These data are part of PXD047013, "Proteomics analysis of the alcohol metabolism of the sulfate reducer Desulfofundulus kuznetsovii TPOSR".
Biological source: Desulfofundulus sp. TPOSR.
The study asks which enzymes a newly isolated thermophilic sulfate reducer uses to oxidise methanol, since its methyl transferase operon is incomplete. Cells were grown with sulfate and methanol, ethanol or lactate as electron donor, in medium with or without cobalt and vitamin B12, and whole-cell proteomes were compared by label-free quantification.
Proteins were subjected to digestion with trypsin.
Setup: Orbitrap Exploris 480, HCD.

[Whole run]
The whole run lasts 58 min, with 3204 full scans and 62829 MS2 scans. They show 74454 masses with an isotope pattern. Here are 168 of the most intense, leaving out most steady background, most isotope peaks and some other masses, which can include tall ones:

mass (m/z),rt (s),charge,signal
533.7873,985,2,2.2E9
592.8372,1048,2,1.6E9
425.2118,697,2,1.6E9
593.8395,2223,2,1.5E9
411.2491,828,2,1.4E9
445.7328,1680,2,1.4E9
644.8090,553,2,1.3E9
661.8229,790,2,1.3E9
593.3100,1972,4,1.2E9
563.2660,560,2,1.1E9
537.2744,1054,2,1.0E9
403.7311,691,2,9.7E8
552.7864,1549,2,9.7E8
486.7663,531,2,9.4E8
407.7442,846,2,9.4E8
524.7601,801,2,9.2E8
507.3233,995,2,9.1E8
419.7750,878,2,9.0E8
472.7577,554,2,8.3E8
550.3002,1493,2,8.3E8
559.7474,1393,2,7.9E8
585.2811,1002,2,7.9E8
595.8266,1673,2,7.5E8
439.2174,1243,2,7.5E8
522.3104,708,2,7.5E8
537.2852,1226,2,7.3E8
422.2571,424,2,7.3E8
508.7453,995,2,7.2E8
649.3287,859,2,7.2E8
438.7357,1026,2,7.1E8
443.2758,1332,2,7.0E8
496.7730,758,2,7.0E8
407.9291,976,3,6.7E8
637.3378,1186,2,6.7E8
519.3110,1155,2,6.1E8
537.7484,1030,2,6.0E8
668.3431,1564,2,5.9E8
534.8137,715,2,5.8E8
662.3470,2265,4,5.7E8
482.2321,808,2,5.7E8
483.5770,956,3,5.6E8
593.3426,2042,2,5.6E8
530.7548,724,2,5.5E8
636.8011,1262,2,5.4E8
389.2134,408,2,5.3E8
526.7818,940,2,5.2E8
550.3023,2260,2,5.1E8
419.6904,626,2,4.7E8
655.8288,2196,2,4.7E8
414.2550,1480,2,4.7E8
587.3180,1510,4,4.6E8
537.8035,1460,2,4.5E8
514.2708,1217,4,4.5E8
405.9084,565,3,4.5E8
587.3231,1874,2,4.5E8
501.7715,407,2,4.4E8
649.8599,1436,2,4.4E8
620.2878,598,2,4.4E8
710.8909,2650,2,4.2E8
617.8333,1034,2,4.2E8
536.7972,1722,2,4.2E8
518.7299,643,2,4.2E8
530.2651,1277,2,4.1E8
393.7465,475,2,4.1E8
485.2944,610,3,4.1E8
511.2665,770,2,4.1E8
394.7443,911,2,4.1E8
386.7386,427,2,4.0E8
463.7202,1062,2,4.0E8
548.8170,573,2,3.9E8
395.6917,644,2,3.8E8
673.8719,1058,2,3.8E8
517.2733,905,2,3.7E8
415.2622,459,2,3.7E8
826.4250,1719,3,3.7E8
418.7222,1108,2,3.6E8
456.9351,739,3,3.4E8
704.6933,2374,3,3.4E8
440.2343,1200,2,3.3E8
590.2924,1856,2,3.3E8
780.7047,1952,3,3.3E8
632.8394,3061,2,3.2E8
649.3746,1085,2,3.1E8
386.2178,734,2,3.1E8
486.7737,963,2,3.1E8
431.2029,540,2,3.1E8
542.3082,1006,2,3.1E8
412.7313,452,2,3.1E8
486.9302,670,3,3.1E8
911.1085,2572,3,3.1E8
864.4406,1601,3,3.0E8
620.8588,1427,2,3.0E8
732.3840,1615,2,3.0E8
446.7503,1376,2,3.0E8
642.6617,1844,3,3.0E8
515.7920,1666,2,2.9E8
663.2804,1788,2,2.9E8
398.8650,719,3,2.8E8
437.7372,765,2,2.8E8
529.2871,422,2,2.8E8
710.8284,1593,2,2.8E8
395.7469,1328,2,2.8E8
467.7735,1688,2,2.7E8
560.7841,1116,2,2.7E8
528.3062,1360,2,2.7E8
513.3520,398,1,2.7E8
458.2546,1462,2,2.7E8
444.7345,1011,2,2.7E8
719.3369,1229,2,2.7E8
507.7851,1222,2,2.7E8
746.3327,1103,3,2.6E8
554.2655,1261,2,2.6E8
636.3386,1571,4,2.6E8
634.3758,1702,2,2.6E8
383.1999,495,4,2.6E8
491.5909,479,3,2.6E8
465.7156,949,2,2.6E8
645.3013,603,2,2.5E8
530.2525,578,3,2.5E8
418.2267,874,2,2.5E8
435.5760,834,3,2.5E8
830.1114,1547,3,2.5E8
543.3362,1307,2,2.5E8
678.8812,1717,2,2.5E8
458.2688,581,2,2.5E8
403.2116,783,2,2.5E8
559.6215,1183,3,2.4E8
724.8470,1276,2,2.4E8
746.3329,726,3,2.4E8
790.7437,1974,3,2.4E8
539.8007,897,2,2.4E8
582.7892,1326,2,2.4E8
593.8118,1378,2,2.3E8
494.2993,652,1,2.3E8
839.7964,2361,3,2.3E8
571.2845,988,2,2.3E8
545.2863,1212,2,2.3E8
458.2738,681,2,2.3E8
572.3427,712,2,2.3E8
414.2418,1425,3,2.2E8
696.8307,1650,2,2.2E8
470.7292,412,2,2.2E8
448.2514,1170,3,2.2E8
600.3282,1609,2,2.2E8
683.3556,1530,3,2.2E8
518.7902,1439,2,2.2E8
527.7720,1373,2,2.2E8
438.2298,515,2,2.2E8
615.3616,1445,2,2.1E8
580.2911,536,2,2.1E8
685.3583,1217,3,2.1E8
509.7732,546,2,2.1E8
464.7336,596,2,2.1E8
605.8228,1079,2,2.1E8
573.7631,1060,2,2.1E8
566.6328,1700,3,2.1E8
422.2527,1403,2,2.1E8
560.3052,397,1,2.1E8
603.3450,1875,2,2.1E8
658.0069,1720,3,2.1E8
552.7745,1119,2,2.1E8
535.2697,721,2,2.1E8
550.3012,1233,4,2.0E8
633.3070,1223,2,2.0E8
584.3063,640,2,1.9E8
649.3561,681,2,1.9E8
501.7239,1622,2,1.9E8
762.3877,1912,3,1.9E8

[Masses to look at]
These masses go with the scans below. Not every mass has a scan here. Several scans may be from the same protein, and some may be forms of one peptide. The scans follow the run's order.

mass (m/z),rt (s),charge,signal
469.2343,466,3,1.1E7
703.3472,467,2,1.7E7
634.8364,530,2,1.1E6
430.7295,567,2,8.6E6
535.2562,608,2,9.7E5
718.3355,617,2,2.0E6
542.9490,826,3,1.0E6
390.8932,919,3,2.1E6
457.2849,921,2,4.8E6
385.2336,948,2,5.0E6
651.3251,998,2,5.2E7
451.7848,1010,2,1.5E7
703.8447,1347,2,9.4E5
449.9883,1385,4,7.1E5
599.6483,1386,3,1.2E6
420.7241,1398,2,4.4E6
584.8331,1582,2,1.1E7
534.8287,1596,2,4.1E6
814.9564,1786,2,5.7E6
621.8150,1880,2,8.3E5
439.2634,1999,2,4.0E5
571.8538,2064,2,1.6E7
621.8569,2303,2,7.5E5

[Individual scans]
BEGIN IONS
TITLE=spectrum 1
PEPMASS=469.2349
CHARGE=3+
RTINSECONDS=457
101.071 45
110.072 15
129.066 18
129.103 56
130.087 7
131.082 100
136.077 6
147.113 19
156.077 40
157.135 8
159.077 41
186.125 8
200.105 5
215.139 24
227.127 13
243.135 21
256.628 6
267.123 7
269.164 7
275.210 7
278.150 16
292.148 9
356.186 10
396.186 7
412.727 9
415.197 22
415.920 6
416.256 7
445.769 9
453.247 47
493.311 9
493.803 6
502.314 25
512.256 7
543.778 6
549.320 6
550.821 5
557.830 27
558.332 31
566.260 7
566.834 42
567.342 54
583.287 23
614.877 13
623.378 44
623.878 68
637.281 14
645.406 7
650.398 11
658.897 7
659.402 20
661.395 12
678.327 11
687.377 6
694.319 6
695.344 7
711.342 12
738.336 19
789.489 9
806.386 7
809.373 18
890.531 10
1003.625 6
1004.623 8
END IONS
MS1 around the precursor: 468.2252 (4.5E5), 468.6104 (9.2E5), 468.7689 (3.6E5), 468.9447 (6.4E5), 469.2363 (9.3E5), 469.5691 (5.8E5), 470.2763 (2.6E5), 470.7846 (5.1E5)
Matched peaks:
  156.077 y1+
  269.164 y2+
  356.186 y3+
  453.247 y4+
  227.127 y4++
  695.344 y6+
  186.125 b2+
  415.197 b4+
  512.256 b5+
  256.628 b5++
  583.287 b6+
  292.148 b6++
  711.342 b7+
  678.327 y6-NH3+
  806.386 y7-NH3+
  566.260 b6-NH3+
  694.319 b7-NH3+
  101.071 imm(Q)
  110.072 imm(H)
Top candidate: GKNDPAQQNPSIH
Match probability: 99%

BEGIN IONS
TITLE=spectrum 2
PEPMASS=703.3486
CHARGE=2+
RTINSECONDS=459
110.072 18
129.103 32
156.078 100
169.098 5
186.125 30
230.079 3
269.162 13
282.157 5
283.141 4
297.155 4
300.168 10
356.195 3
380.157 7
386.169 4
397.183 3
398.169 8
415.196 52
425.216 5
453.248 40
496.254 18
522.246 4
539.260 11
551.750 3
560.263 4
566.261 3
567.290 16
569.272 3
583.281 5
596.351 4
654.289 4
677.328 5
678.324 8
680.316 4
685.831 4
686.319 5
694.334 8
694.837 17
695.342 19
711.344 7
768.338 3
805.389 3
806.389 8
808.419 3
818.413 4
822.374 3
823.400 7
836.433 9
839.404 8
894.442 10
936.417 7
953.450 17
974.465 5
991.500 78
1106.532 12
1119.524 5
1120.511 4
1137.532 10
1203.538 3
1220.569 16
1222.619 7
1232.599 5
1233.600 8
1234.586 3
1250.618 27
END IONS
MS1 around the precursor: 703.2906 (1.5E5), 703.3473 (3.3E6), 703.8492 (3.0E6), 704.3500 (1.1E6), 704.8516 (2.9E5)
The same neutral mass as scan 1, at another charge and at about the same time. Shared peaks include that scan's b2+, b4+, b6+, b7+, y1+, y2+, y3+ and y4+.
Matched peaks:
  156.078 y1+
  269.162 y2+
  356.195 y3+
  453.248 y4+
  567.290 y5+
  894.442 y8+
  991.500 y9+
  496.254 y9++
  1106.532 y10+
  1220.569 y11+
  186.125 b2+
  300.168 b3+
  415.196 b4+
  583.281 b6+
  711.344 b7+
  839.404 b8+
  953.450 b9+
  1137.532 b11+
  569.272 b11++
  1250.618 b12+
  678.324 y6-NH3+
  806.389 y7-NH3+
  974.465 y9-NH3+
  1203.538 y11-NH3+
  169.098 b2-NH3+
  282.157 b3-H2O+
  283.141 b3-NH3+
  397.183 b4-H2O+
  398.169 b4-NH3+
  566.261 b6-NH3+
  822.374 b8-NH3+
  936.417 b9-NH3+
  1119.524 b11-H2O+
  1120.511 b11-NH3+
  560.263 b11-H2O++
  1232.599 b12-H2O+
  1233.600 b12-NH3+
  1222.619 a12+
  694.837 precursor-NH3++
  230.079 int ND
  297.155 int PAQ
  425.216 int PAQQ
  539.260 int PAQQN
  110.072 imm(H)
  695.342 precursor-NH3++ isotope
Top candidate: GKNDPAQQNPSIH
Match probability: 99%

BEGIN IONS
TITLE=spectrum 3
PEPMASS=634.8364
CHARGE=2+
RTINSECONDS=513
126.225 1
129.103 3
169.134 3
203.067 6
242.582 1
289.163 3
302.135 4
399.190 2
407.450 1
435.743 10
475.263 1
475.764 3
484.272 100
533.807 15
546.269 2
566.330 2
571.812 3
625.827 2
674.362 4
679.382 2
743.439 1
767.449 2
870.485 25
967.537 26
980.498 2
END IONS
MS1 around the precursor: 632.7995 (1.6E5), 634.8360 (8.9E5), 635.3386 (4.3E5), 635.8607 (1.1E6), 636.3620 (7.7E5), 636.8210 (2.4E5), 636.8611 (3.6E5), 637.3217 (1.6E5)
Matched peaks:
  289.163 y2+
  546.269 y4+
  674.362 y5+
  870.485 y7+
  435.743 y7++
  967.537 y8+
  484.272 y8++
  533.807 y9++
  203.067 b2+
  302.135 b3+
  399.190 b4+
  475.263 y8-H2O++
  475.764 y8-NH3++
  625.827 precursor-H2O++
  679.382 int PPVKQE
Top candidate: SDVPPVKQENR
Match probability: 99%

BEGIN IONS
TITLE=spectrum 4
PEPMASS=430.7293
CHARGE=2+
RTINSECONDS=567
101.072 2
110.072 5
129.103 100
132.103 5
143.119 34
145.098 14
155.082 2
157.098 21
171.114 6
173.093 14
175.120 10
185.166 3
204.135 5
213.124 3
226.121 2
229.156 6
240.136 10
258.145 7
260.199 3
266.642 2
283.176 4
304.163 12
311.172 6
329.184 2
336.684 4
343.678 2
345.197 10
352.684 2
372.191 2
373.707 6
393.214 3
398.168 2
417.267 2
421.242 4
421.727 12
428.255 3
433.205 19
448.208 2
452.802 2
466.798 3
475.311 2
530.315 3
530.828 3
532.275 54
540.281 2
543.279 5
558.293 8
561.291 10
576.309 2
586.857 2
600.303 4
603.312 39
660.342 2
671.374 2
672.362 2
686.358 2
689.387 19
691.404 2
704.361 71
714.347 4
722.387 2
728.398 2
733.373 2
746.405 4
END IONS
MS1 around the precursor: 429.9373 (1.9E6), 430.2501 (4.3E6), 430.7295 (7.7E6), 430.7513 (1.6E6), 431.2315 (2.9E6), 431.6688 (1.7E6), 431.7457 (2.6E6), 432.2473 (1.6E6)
Matched peaks:
  175.120 y1+
  304.163 y2+
  433.205 y3+
  532.275 y4+
  266.642 y4++
  603.312 y5+
  704.361 y6+
  352.684 y6++
  157.098 b2+
  258.145 b3+
  329.184 b4+
  428.255 b5+
  343.678 y6-H2O++
  393.214 y7-H2O++
  240.136 b3-H2O+
  311.172 b4-H2O+
  129.103 a2+
  421.727 precursor-H2O++
  143.119 int AV-CO
  145.098 int TA-CO
  155.082 int TA-H2O
  171.114 int AV
  173.093 int TA
Top candidate: GVTAVEER
Match probability: 99%

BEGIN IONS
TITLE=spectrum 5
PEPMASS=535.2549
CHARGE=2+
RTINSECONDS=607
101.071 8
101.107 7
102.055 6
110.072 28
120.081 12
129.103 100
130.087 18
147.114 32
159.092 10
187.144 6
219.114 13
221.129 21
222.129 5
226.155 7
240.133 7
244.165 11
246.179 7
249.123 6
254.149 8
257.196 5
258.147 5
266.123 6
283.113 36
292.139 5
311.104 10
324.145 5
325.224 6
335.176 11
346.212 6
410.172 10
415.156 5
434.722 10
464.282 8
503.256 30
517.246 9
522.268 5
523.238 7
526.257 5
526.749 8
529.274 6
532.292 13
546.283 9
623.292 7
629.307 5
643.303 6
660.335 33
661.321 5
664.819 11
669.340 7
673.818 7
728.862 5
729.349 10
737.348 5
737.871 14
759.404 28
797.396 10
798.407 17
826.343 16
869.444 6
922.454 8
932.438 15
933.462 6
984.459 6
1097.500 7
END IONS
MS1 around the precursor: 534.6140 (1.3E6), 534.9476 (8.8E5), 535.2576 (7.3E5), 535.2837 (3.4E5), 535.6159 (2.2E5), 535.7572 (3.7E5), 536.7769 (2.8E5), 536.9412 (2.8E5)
Matched peaks:
  147.114 y1+
  246.179 y2+
  546.283 y5+
  660.335 y6+
  759.404 y7+
  922.454 y8+
  311.104 b2+
  410.172 b3+
  129.103 y1-H2O+
  130.087 y1-NH3+
  643.303 y6-NH3+
  283.113 a2+
  415.156 int NGNE
  101.107 imm(K)
  102.055 imm(E)
Top candidate: M[+15.9949]YVNGNEVK
Match probability: 99%

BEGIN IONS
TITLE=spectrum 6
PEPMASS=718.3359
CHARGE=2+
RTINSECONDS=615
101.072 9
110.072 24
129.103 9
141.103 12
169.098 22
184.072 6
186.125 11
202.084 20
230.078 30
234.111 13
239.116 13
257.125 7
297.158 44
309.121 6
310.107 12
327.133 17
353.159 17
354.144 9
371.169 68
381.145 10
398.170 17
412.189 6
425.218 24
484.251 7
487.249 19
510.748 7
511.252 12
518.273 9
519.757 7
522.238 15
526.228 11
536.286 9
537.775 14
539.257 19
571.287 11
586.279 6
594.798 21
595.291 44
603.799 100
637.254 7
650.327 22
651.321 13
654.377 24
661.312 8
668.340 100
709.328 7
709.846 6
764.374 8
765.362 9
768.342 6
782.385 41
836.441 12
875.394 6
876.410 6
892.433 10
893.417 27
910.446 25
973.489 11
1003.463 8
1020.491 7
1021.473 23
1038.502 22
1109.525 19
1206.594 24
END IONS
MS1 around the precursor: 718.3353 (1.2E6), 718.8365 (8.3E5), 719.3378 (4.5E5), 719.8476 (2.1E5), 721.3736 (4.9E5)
Matched peaks:
  234.111 y2+
  371.169 y3+
  484.251 y4+
  571.287 y5+
  668.340 y6+
  782.385 y7+
  910.446 y8+
  1038.502 y9+
  519.757 y9++
  1109.525 y10+
  1206.594 y11+
  603.799 y11++
  661.312 y12++
  230.078 b2+
  327.133 b3+
  398.170 b4+
  526.228 b5+
  768.342 b7+
  353.159 y3-H2O+
  354.144 y3-NH3+
  650.327 y6-H2O+
  651.321 y6-NH3+
  764.374 y7-H2O+
  765.362 y7-NH3+
  892.433 y8-H2O+
  893.417 y8-NH3+
  1020.491 y9-H2O+
  1021.473 y9-NH3+
  510.748 y9-H2O++
  594.798 y11-H2O++
  595.291 y11-NH3++
  309.121 b3-H2O+
  310.107 b3-NH3+
  381.145 b4-NH3+
  637.254 b6-NH3+
  202.084 a2+
  709.328 precursor-H2O++
  141.103 int PA-CO
  169.098 int PA
  239.116 int HT
  257.125 int QQ
  297.158 int PAQ
  425.218 int PAQQ
  536.286 int PSIHT
  539.257 int PAQQN
  101.072 imm(Q)
  110.072 imm(H)
Top candidate: NDPAQQNPSIHTN
Match probability: 99%

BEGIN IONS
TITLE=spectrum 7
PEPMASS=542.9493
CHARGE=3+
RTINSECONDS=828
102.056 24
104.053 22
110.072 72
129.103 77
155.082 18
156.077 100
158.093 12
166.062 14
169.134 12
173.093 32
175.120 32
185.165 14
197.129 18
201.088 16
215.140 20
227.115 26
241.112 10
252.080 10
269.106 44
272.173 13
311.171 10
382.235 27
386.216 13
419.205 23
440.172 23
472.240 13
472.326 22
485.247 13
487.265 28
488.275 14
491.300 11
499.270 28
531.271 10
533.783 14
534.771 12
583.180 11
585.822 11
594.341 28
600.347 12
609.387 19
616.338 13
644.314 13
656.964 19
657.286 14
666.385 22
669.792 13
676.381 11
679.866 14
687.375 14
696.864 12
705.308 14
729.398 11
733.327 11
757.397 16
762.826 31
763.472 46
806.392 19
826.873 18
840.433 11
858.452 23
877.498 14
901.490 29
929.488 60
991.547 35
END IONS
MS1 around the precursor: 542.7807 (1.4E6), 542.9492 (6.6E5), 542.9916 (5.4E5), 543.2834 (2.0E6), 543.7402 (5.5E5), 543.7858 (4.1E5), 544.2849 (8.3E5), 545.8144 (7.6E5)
Matched peaks:
  175.120 y1+
  472.326 y4+
  609.387 y5+
  763.472 y7+
  382.235 y7++
  877.498 y8+
  991.547 y9+
  594.341 y11++
  679.866 y13++
  499.270 y14+++
  269.106 b2+
  440.172 b4+
  158.093 y1-NH3+
  585.822 y11-NH3++
  241.112 a2+
  311.171 int NPV
  104.053 imm(M)
  110.072 imm(H)
Top candidate: MHGNPVNNPGHLIAR
Match probability: 99%

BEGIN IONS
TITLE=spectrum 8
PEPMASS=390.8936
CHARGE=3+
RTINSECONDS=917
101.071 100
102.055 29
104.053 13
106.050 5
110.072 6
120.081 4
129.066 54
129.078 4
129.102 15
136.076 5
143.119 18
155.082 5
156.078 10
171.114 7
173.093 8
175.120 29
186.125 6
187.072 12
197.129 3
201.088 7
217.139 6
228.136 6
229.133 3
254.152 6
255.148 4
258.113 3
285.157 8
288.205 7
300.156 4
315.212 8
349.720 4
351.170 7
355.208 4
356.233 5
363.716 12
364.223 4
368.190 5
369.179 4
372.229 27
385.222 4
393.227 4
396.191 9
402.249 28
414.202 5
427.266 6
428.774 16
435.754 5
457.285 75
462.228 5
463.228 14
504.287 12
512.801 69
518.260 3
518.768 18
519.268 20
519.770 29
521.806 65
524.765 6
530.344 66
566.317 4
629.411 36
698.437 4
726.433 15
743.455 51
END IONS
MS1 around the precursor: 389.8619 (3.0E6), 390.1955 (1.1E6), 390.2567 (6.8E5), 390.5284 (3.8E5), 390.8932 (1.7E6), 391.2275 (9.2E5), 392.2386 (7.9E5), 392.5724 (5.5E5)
Matched peaks:
  175.120 y1+
  288.205 y2+
  402.249 y3+
  530.344 y4+
  629.411 y5+
  315.212 y5++
  743.455 y6+
  372.229 y6++
  428.774 y7++
  457.285 y8++
  521.806 y9++
  129.066 b2+
  258.113 b3+
  726.433 y6-NH3+
  363.716 y6-NH3++
  512.801 y9-H2O++
  101.071 a2+
  143.119 int GL-CO
  171.114 int GL
  173.093 int AE-CO
  187.072 int EG
  201.088 int AE
  228.136 int LN
  285.157 int GLN
  300.156 int EGL
  356.233 int KNL
  414.202 int EGLN
  102.055 imm(E)
Top candidate: GAEGLNVKNLR
Match probability: 99%

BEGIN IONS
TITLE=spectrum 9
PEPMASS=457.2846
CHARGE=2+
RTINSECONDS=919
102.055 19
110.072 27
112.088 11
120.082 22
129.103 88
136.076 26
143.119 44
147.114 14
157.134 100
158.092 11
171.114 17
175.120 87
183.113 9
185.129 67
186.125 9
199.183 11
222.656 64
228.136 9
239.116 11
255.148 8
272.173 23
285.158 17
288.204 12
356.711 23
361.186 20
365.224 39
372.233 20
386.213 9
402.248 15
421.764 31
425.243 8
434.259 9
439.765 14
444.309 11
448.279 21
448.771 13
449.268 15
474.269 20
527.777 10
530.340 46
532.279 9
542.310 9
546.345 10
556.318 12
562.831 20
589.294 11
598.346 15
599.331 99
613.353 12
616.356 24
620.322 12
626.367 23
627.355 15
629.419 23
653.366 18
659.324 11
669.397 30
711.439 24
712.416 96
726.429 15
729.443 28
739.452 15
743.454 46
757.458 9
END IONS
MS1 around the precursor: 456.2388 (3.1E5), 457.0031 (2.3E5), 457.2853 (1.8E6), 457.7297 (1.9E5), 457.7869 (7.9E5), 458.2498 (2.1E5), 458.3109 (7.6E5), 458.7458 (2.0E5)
Against scan 8, the neutral mass is about 257.10 Da lighter. The peaks in common include that scan's y1+, y2+, y3+, y4+, y5+, y6+ and y6++.
Matched peaks:
  175.120 y1+
  288.204 y2+
  402.248 y3+
  530.340 y4+
  629.419 y5+
  743.454 y6+
  372.233 y6++
  171.114 b2+
  285.158 b3+
  626.367 b6+
  739.452 b7+
  158.092 y1-NH3+
  726.429 y6-NH3+
  143.119 a2+
  448.279 precursor-H2O++
  448.771 precursor-NH3++
  112.088 imm(R-NH3)
Top candidate: GLNVKNLR
Match probability: 99%

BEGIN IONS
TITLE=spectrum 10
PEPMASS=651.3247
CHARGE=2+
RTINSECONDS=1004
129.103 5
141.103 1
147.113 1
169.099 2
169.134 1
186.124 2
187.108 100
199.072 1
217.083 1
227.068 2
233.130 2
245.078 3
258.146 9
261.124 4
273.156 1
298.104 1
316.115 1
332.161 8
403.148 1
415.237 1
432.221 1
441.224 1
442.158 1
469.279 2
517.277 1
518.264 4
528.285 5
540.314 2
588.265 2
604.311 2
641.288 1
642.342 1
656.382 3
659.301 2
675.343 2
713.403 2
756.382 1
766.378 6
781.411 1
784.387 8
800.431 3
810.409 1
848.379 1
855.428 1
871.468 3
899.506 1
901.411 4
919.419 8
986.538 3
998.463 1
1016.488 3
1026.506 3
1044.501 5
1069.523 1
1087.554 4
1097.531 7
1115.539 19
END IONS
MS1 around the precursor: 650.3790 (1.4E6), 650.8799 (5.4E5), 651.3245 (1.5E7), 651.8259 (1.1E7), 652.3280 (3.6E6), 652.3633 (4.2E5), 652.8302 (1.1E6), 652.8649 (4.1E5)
Matched peaks:
  187.108 y2+
  258.146 y3+
  518.264 y5+
  899.506 y9+
  986.538 y10+
  245.078 b2+
  316.115 b3+
  403.148 b4+
  588.265 b6+
  784.387 b8+
  441.224 b9++
  1044.501 b10+
  1115.539 b11+
  169.099 y2-H2O+
  227.068 b2-H2O+
  298.104 b3-H2O+
  442.158 b5-H2O+
  766.378 b8-H2O+
  432.221 b9-H2O++
  1097.531 b11-H2O+
  217.083 a2+
  1087.554 a11+
  186.124 int GK
  233.130 int PY-CO
  261.124 int PY
  273.156 int SGK
  332.161 int PYA
  528.285 int PVPYA
Top candidate: EDASGKPVPYAPA
Match probability: 99%

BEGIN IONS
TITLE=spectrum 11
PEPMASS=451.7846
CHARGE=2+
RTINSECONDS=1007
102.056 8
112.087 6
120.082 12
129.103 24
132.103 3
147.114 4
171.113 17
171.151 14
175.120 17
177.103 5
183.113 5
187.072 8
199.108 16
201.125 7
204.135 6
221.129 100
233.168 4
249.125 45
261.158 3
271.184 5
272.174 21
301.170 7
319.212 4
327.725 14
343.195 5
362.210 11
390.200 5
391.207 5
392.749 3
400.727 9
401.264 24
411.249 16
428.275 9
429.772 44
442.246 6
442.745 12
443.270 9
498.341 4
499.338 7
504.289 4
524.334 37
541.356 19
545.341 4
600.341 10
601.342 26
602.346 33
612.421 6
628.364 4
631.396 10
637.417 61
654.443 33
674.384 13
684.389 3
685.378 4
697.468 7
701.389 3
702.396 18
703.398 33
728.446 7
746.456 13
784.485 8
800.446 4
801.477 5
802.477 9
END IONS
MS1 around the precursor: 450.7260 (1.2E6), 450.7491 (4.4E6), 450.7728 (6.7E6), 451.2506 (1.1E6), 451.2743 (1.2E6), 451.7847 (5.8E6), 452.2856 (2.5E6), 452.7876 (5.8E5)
Matched peaks:
  175.120 y1+
  272.174 y2+
  428.275 y3+
  541.356 y4+
  271.184 y4++
  654.443 y5+
  327.725 y5++
  401.264 y6++
  249.125 b2+
  362.210 b3+
  631.396 b5+
  728.446 b6+
  411.249 y3-NH3+
  524.334 y4-NH3+
  637.417 y5-NH3+
  319.212 y5-NH3++
  784.485 y6-NH3+
  392.749 y6-NH3++
  221.129 a2+
  443.270 precursor-NH3++
  112.087 imm(R-NH3)
  120.082 imm(F)
Top candidate: TFLIRPR
Match probability: 98%

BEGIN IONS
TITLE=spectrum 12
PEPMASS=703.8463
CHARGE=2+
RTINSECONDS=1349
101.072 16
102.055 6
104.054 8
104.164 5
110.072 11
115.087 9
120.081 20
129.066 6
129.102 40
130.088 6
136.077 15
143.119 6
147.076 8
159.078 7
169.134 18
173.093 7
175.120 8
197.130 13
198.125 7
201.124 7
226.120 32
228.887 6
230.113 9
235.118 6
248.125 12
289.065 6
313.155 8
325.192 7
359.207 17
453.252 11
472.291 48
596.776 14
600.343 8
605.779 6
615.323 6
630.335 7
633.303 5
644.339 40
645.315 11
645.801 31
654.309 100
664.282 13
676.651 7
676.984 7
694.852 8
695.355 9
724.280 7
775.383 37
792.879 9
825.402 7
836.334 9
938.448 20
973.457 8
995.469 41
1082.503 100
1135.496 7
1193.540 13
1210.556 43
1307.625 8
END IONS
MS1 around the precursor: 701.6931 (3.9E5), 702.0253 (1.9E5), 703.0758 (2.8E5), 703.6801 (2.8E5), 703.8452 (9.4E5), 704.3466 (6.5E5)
Matched peaks:
  175.120 y1+
  359.207 y3+
  472.291 y4+
  644.339 y6+
  775.383 y7+
  938.448 y8+
  995.469 y9+
  1082.503 y10+
  1210.556 y11+
  605.779 y11++
  1307.625 y12+
  654.309 y12++
  197.130 b2+
  325.192 b3+
  1193.540 y11-NH3+
  596.776 y11-H2O++
  645.801 y12-NH3++
  169.134 a2+
  198.125 int PQ-CO
  226.120 int PQ
  313.155 int PQS
  664.282 int PQSGYM
  101.072 imm(Q)
  104.054 imm(M)
  136.077 imm(Y)
Top candidate: VPQSGYMGDLPSR
Match probability: 99%

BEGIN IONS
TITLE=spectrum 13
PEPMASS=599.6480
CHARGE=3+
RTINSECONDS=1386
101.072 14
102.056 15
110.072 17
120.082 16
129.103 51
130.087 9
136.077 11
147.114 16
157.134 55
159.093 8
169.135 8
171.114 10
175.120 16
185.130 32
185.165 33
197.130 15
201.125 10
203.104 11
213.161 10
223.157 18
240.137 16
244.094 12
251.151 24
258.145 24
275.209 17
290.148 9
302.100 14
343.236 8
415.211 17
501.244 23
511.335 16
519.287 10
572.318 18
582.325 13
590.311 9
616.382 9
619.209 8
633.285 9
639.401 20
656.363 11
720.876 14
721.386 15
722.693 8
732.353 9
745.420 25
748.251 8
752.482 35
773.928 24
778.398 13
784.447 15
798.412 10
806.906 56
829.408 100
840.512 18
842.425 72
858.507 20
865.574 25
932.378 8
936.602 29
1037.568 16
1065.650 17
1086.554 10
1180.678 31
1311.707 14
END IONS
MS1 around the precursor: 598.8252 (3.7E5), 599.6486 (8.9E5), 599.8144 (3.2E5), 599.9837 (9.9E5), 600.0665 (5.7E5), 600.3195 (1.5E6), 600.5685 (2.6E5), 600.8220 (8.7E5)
Matched peaks:
  147.114 y1+
  275.209 y2+
  511.335 y4+
  639.401 y5+
  752.482 y6+
  865.574 y7+
  936.602 y8+
  1065.650 y9+
  1180.678 y10+
  1311.707 y11+
  656.363 y11++
  720.876 y12++
  778.398 y13++
  806.906 y14++
  842.425 y15++
  185.130 b2+
  932.378 b9+
  129.103 y1-H2O+
  130.087 y1-NH3+
  582.325 y10-NH3++
  157.134 a2+
  244.094 int AGD
  302.100 int GDE
  101.072 imm(Q)
  102.056 imm(E)
  110.072 imm(H)
Top candidate: IAGDEMDEAIIQHVKK
Match probability: 99%

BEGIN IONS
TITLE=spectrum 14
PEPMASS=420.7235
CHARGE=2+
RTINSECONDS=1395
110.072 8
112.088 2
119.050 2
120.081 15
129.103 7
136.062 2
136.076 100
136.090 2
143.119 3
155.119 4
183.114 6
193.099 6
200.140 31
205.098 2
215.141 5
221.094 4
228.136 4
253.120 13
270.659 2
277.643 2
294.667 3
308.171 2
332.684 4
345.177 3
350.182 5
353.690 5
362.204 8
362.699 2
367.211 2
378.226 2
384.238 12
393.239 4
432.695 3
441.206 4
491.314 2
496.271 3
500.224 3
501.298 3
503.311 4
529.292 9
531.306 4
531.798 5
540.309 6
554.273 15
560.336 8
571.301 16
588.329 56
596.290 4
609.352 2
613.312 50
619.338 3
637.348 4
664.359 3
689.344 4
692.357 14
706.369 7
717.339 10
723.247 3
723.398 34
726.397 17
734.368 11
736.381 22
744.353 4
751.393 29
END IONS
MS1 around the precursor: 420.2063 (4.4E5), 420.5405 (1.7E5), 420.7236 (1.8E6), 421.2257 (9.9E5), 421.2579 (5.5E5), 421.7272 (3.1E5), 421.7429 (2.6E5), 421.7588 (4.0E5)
Matched peaks:
  253.120 y2+
  613.312 y5+
  726.397 y6+
  228.136 b2+
  384.238 b3+
  531.306 b4+
  588.329 b5+
  294.667 b5++
  751.393 b6+
  596.290 y5-NH3+
  367.211 b3-NH3+
  571.301 b5-NH3+
  734.368 b6-NH3+
  200.140 a2+
  503.311 a4+
  560.336 a5+
  723.398 a6+
  193.099 int GY-CO
  205.098 int FG
  221.094 int GY
  112.088 imm(R-NH3)
  120.081 imm(F)
  136.076 imm(Y)
Top candidate: NLRFGYA
Match probability: 99%

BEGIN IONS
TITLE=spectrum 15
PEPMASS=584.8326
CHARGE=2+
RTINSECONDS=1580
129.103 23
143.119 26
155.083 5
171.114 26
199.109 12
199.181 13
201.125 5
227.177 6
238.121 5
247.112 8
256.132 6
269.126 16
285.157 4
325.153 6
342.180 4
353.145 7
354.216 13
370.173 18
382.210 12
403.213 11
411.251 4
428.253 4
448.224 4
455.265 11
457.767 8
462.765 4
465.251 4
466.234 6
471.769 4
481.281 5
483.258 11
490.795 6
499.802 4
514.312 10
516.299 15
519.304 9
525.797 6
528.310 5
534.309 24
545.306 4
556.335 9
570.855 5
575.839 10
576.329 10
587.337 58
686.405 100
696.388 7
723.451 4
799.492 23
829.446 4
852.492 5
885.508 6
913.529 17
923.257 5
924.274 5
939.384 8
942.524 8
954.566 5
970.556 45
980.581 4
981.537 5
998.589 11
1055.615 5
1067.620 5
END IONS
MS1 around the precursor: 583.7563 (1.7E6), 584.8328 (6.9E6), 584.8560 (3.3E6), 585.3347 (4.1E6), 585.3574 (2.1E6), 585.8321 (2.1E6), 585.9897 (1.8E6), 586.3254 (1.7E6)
Matched peaks:
  247.112 y2+
  403.213 y3+
  516.299 y4+
  587.337 y5+
  686.405 y6+
  799.492 y7+
  913.529 y8+
  970.556 y9+
  1067.620 y10+
  534.309 y10++
  199.109 b2+
  256.132 b3+
  370.173 b4+
  483.258 b5+
  525.797 y10-NH3++
  238.121 b3-H2O+
  353.145 b4-NH3+
  465.251 b5-H2O+
  466.234 b5-NH3+
  171.114 a2+
  342.180 a4+
  455.265 a5+
  155.083 int PG
  269.126 int PGN
  285.157 int GNI
  382.210 int PGNI
  481.281 int PGNIV
Top candidate: TPGNIVAIRPM
Match probability: 99%

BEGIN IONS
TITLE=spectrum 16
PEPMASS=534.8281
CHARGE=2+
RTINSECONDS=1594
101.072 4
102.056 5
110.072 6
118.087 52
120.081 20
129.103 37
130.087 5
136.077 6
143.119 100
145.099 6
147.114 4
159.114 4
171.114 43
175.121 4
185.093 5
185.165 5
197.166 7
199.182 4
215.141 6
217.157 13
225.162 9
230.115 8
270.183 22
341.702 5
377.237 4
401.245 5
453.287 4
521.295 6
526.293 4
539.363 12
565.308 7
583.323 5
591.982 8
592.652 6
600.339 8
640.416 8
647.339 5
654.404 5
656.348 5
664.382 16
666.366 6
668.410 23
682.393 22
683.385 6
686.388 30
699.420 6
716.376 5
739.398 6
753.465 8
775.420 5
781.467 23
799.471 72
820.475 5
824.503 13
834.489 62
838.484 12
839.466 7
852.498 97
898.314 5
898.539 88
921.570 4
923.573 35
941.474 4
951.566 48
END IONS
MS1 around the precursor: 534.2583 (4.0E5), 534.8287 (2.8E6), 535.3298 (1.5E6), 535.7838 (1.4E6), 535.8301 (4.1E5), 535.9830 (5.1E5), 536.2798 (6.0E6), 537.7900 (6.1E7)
Matched peaks:
  118.087 y1+
  217.157 y2+
  401.245 y4+
  686.388 y6+
  799.471 y7+
  898.539 y8+
  171.114 b2+
  270.183 b3+
  539.363 b5+
  668.410 b6+
  852.498 b8+
  951.566 b9+
  781.467 y7-H2O+
  834.489 b8-H2O+
  143.119 a2+
  640.416 a6+
  824.503 a8+
  923.573 a9+
  185.093 int PS
  102.056 imm(E)
Top candidate: GIVLREPSVV
Match probability: 99%

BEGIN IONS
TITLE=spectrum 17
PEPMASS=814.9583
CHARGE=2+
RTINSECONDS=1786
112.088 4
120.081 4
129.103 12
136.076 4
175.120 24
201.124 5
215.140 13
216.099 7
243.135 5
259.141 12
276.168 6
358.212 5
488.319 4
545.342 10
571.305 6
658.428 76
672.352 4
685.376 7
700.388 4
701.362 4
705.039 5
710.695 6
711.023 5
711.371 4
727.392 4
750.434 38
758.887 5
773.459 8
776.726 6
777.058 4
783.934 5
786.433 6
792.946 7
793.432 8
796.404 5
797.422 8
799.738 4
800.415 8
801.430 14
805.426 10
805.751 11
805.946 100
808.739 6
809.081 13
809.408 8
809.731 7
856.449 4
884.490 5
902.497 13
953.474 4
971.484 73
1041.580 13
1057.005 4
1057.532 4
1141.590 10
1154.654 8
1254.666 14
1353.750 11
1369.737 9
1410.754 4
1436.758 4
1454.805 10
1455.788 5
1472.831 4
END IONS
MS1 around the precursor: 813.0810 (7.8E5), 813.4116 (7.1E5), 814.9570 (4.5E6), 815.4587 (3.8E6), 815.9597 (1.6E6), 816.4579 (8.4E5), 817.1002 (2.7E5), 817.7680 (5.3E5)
Matched peaks: nothing assigned
Top candidate: unidentified

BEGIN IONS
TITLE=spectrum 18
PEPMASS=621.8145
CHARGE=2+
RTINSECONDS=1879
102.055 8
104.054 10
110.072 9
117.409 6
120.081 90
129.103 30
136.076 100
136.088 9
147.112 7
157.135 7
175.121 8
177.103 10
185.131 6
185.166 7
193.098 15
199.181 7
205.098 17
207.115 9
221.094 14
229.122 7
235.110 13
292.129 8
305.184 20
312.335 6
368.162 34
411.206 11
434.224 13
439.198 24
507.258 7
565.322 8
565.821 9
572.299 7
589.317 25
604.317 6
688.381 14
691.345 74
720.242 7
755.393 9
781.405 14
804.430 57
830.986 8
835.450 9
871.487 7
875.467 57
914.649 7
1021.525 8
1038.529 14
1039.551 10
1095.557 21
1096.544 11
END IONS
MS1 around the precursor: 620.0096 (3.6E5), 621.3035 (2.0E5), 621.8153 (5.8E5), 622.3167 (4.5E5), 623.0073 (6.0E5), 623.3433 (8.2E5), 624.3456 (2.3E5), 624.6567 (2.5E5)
Matched peaks:
  147.112 y1+
  305.184 y3+
  434.224 y4+
  691.345 y6+
  804.430 y7+
  875.467 y8+
  1038.529 y9+
  1095.557 y10+
  205.098 b2+
  368.162 b3+
  439.198 b4+
  129.103 y1-H2O+
  177.103 a2+
  411.206 a4+
  157.135 int AI-CO
  185.131 int AI
  193.098 int GY-CO
  207.115 int YA-CO
  221.094 int GY
  235.110 int YA
  292.129 int GYA
  102.055 imm(E)
  120.081 imm(F)
  136.076 imm(Y)
Top candidate: FGYAIAWEGTK
Match probability: 99%

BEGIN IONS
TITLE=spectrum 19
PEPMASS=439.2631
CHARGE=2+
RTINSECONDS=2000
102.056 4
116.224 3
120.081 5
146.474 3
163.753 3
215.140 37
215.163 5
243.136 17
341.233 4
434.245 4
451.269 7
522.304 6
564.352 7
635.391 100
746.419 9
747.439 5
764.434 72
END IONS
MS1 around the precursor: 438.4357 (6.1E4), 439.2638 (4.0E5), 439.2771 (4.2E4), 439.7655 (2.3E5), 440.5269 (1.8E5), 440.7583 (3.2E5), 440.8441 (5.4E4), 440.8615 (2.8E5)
Matched peaks:
  451.269 y3+
  522.304 y4+
  635.391 y5+
  243.136 b2+
  434.245 y3-NH3+
  102.056 a1+
  215.140 a2+
Top candidate: EIIAYLR
Match probability: 25%
Lower-ranked matches: IEIAYLR - 25%
Two adjacent residues could be the other way round.

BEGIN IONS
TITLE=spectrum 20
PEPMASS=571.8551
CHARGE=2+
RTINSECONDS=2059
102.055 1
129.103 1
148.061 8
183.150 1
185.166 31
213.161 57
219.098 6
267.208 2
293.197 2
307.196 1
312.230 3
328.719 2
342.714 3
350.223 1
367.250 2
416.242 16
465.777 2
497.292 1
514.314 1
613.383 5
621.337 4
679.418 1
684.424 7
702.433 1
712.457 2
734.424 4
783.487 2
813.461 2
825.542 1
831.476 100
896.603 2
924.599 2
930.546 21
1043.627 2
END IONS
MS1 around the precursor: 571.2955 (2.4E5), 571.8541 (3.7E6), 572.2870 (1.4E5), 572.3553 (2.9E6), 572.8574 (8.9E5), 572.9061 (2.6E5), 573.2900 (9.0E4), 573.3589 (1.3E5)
Matched peaks:
  148.061 y1+
  219.098 y2+
  621.337 y5+
  734.424 y6+
  831.476 y7+
  416.242 y7++
  930.546 y8+
  465.777 y8++
  1043.627 y9+
  213.161 b2+
  312.230 b3+
  825.542 b7+
  924.599 b8+
  813.461 y7-H2O+
  185.166 a2+
  367.250 int PIR
  514.314 int PIRF
  613.383 int PIRFV
  684.424 int PIRFVA
  102.055 imm(E)
Top candidate: VLVPIRFVAE
Match probability: 99%

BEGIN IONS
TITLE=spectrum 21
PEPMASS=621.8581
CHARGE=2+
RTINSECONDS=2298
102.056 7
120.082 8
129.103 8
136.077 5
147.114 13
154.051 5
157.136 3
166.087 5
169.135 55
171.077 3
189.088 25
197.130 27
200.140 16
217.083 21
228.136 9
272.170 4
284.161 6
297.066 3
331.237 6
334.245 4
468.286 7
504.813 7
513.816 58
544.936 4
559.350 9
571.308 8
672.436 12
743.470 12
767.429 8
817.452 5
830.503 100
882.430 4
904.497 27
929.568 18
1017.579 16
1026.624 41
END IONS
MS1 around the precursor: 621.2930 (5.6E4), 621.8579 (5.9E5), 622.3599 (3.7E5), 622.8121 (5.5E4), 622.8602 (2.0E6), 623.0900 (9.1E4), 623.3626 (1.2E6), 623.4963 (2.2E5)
Matched peaks:
  147.114 y1+
  331.237 y3+
  559.350 y5+
  672.436 y6+
  743.470 y7+
  830.503 y8+
  929.568 y9+
  1026.624 y10+
  513.816 y10++
  217.083 b2+
  129.103 y1-H2O+
  504.813 y10-H2O++
  189.088 a2+
  169.135 int PV-CO
  197.130 int PV
  284.161 int PVS
  468.286 int PVSAI
  102.056 imm(E)
Top candidate: SEPVSAILDAIK
Match probability: 90%

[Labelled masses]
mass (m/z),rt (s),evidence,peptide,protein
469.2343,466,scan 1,GKNDPAQQNPSIH,Rhodanese-related sulfurtransferase (A0A1M6AJZ1)
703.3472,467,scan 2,GKNDPAQQNPSIH,Rhodanese-related sulfurtransferase (A0A1M6AJZ1)
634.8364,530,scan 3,SDVPPVKQENR,Rhodanese-related sulfurtransferase (A0A1M6AJZ1)
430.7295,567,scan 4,GVTAVEER,a variant or close relative of mreB
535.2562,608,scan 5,M[+15.9949]YVNGNEVK,Rhodanese-related sulfurtransferase (A0A1M6AJZ1)
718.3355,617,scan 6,NDPAQQNPSIHTN,Rhodanese-related sulfurtransferase (A0A1M6AJZ1)
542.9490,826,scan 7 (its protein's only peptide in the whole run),MHGNPVNNPGHLIAR,VWA domain containing CoxE-like protein (A0A1M6K7I2) (rests on one peptide)
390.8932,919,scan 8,GAEGLNVKNLR,Rhodanese-related sulfurtransferase (A0A1M6AJZ1)
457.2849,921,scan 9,GLNVKNLR,Rhodanese-related sulfurtransferase (A0A1M6AJZ1)
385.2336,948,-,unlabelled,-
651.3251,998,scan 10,EDASGKPVPYAPA,Rhodanese-related sulfurtransferase (A0A1M6AJZ1)
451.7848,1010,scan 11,TFLIRPR,mreB
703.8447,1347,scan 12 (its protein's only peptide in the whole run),VPQSGYMGDLPSR,"Small, acid-soluble spore protein, alpha/beta type (A0A6N7IVI4) (rests on one peptide)"
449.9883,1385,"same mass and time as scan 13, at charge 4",IAGDEMDEAIIQHVKK,mreB
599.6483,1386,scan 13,IAGDEMDEAIIQHVKK,mreB
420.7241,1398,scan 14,NLRFGYA,Rhodanese-related sulfurtransferase (A0A1M6AJZ1)
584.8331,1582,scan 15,TPGNIVAIRPM,mreB
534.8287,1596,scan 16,GIVLREPSVV,mreB
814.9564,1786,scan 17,unlabelled,-
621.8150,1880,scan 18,FGYAIAWEGTK,Rhodanese-related sulfurtransferase (A0A1M6AJZ1)
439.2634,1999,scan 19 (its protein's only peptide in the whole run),EIIAYLR (only a guess),"miaA, if the peptide is right (rests on one peptide)"
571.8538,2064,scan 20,VLVPIRFVAE,Rhodanese-related sulfurtransferase (A0A1M6AJZ1)
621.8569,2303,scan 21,SEPVSAILDAIK,mreB

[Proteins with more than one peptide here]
- Scans 1, 2, 3, 5, 6, 8, 9, 10, 14, 18 and 20: 10 peptides of Rhodanese-related sulfurtransferase (SAMN02745219_00175, A0A1M6AJZ1, Desulfofundulus thermosubterraneus). These scans cover residues 30-59, 87-101, 208-229 and 240-252 of its 254 residues.
- Scans 4, 11, 13, 15, 16 and 21: 6 peptides of Cell shape-determining protein MreB (mreB, A0A1M6FJQ7, Desulfofundulus thermosubterraneus) or of its close relatives.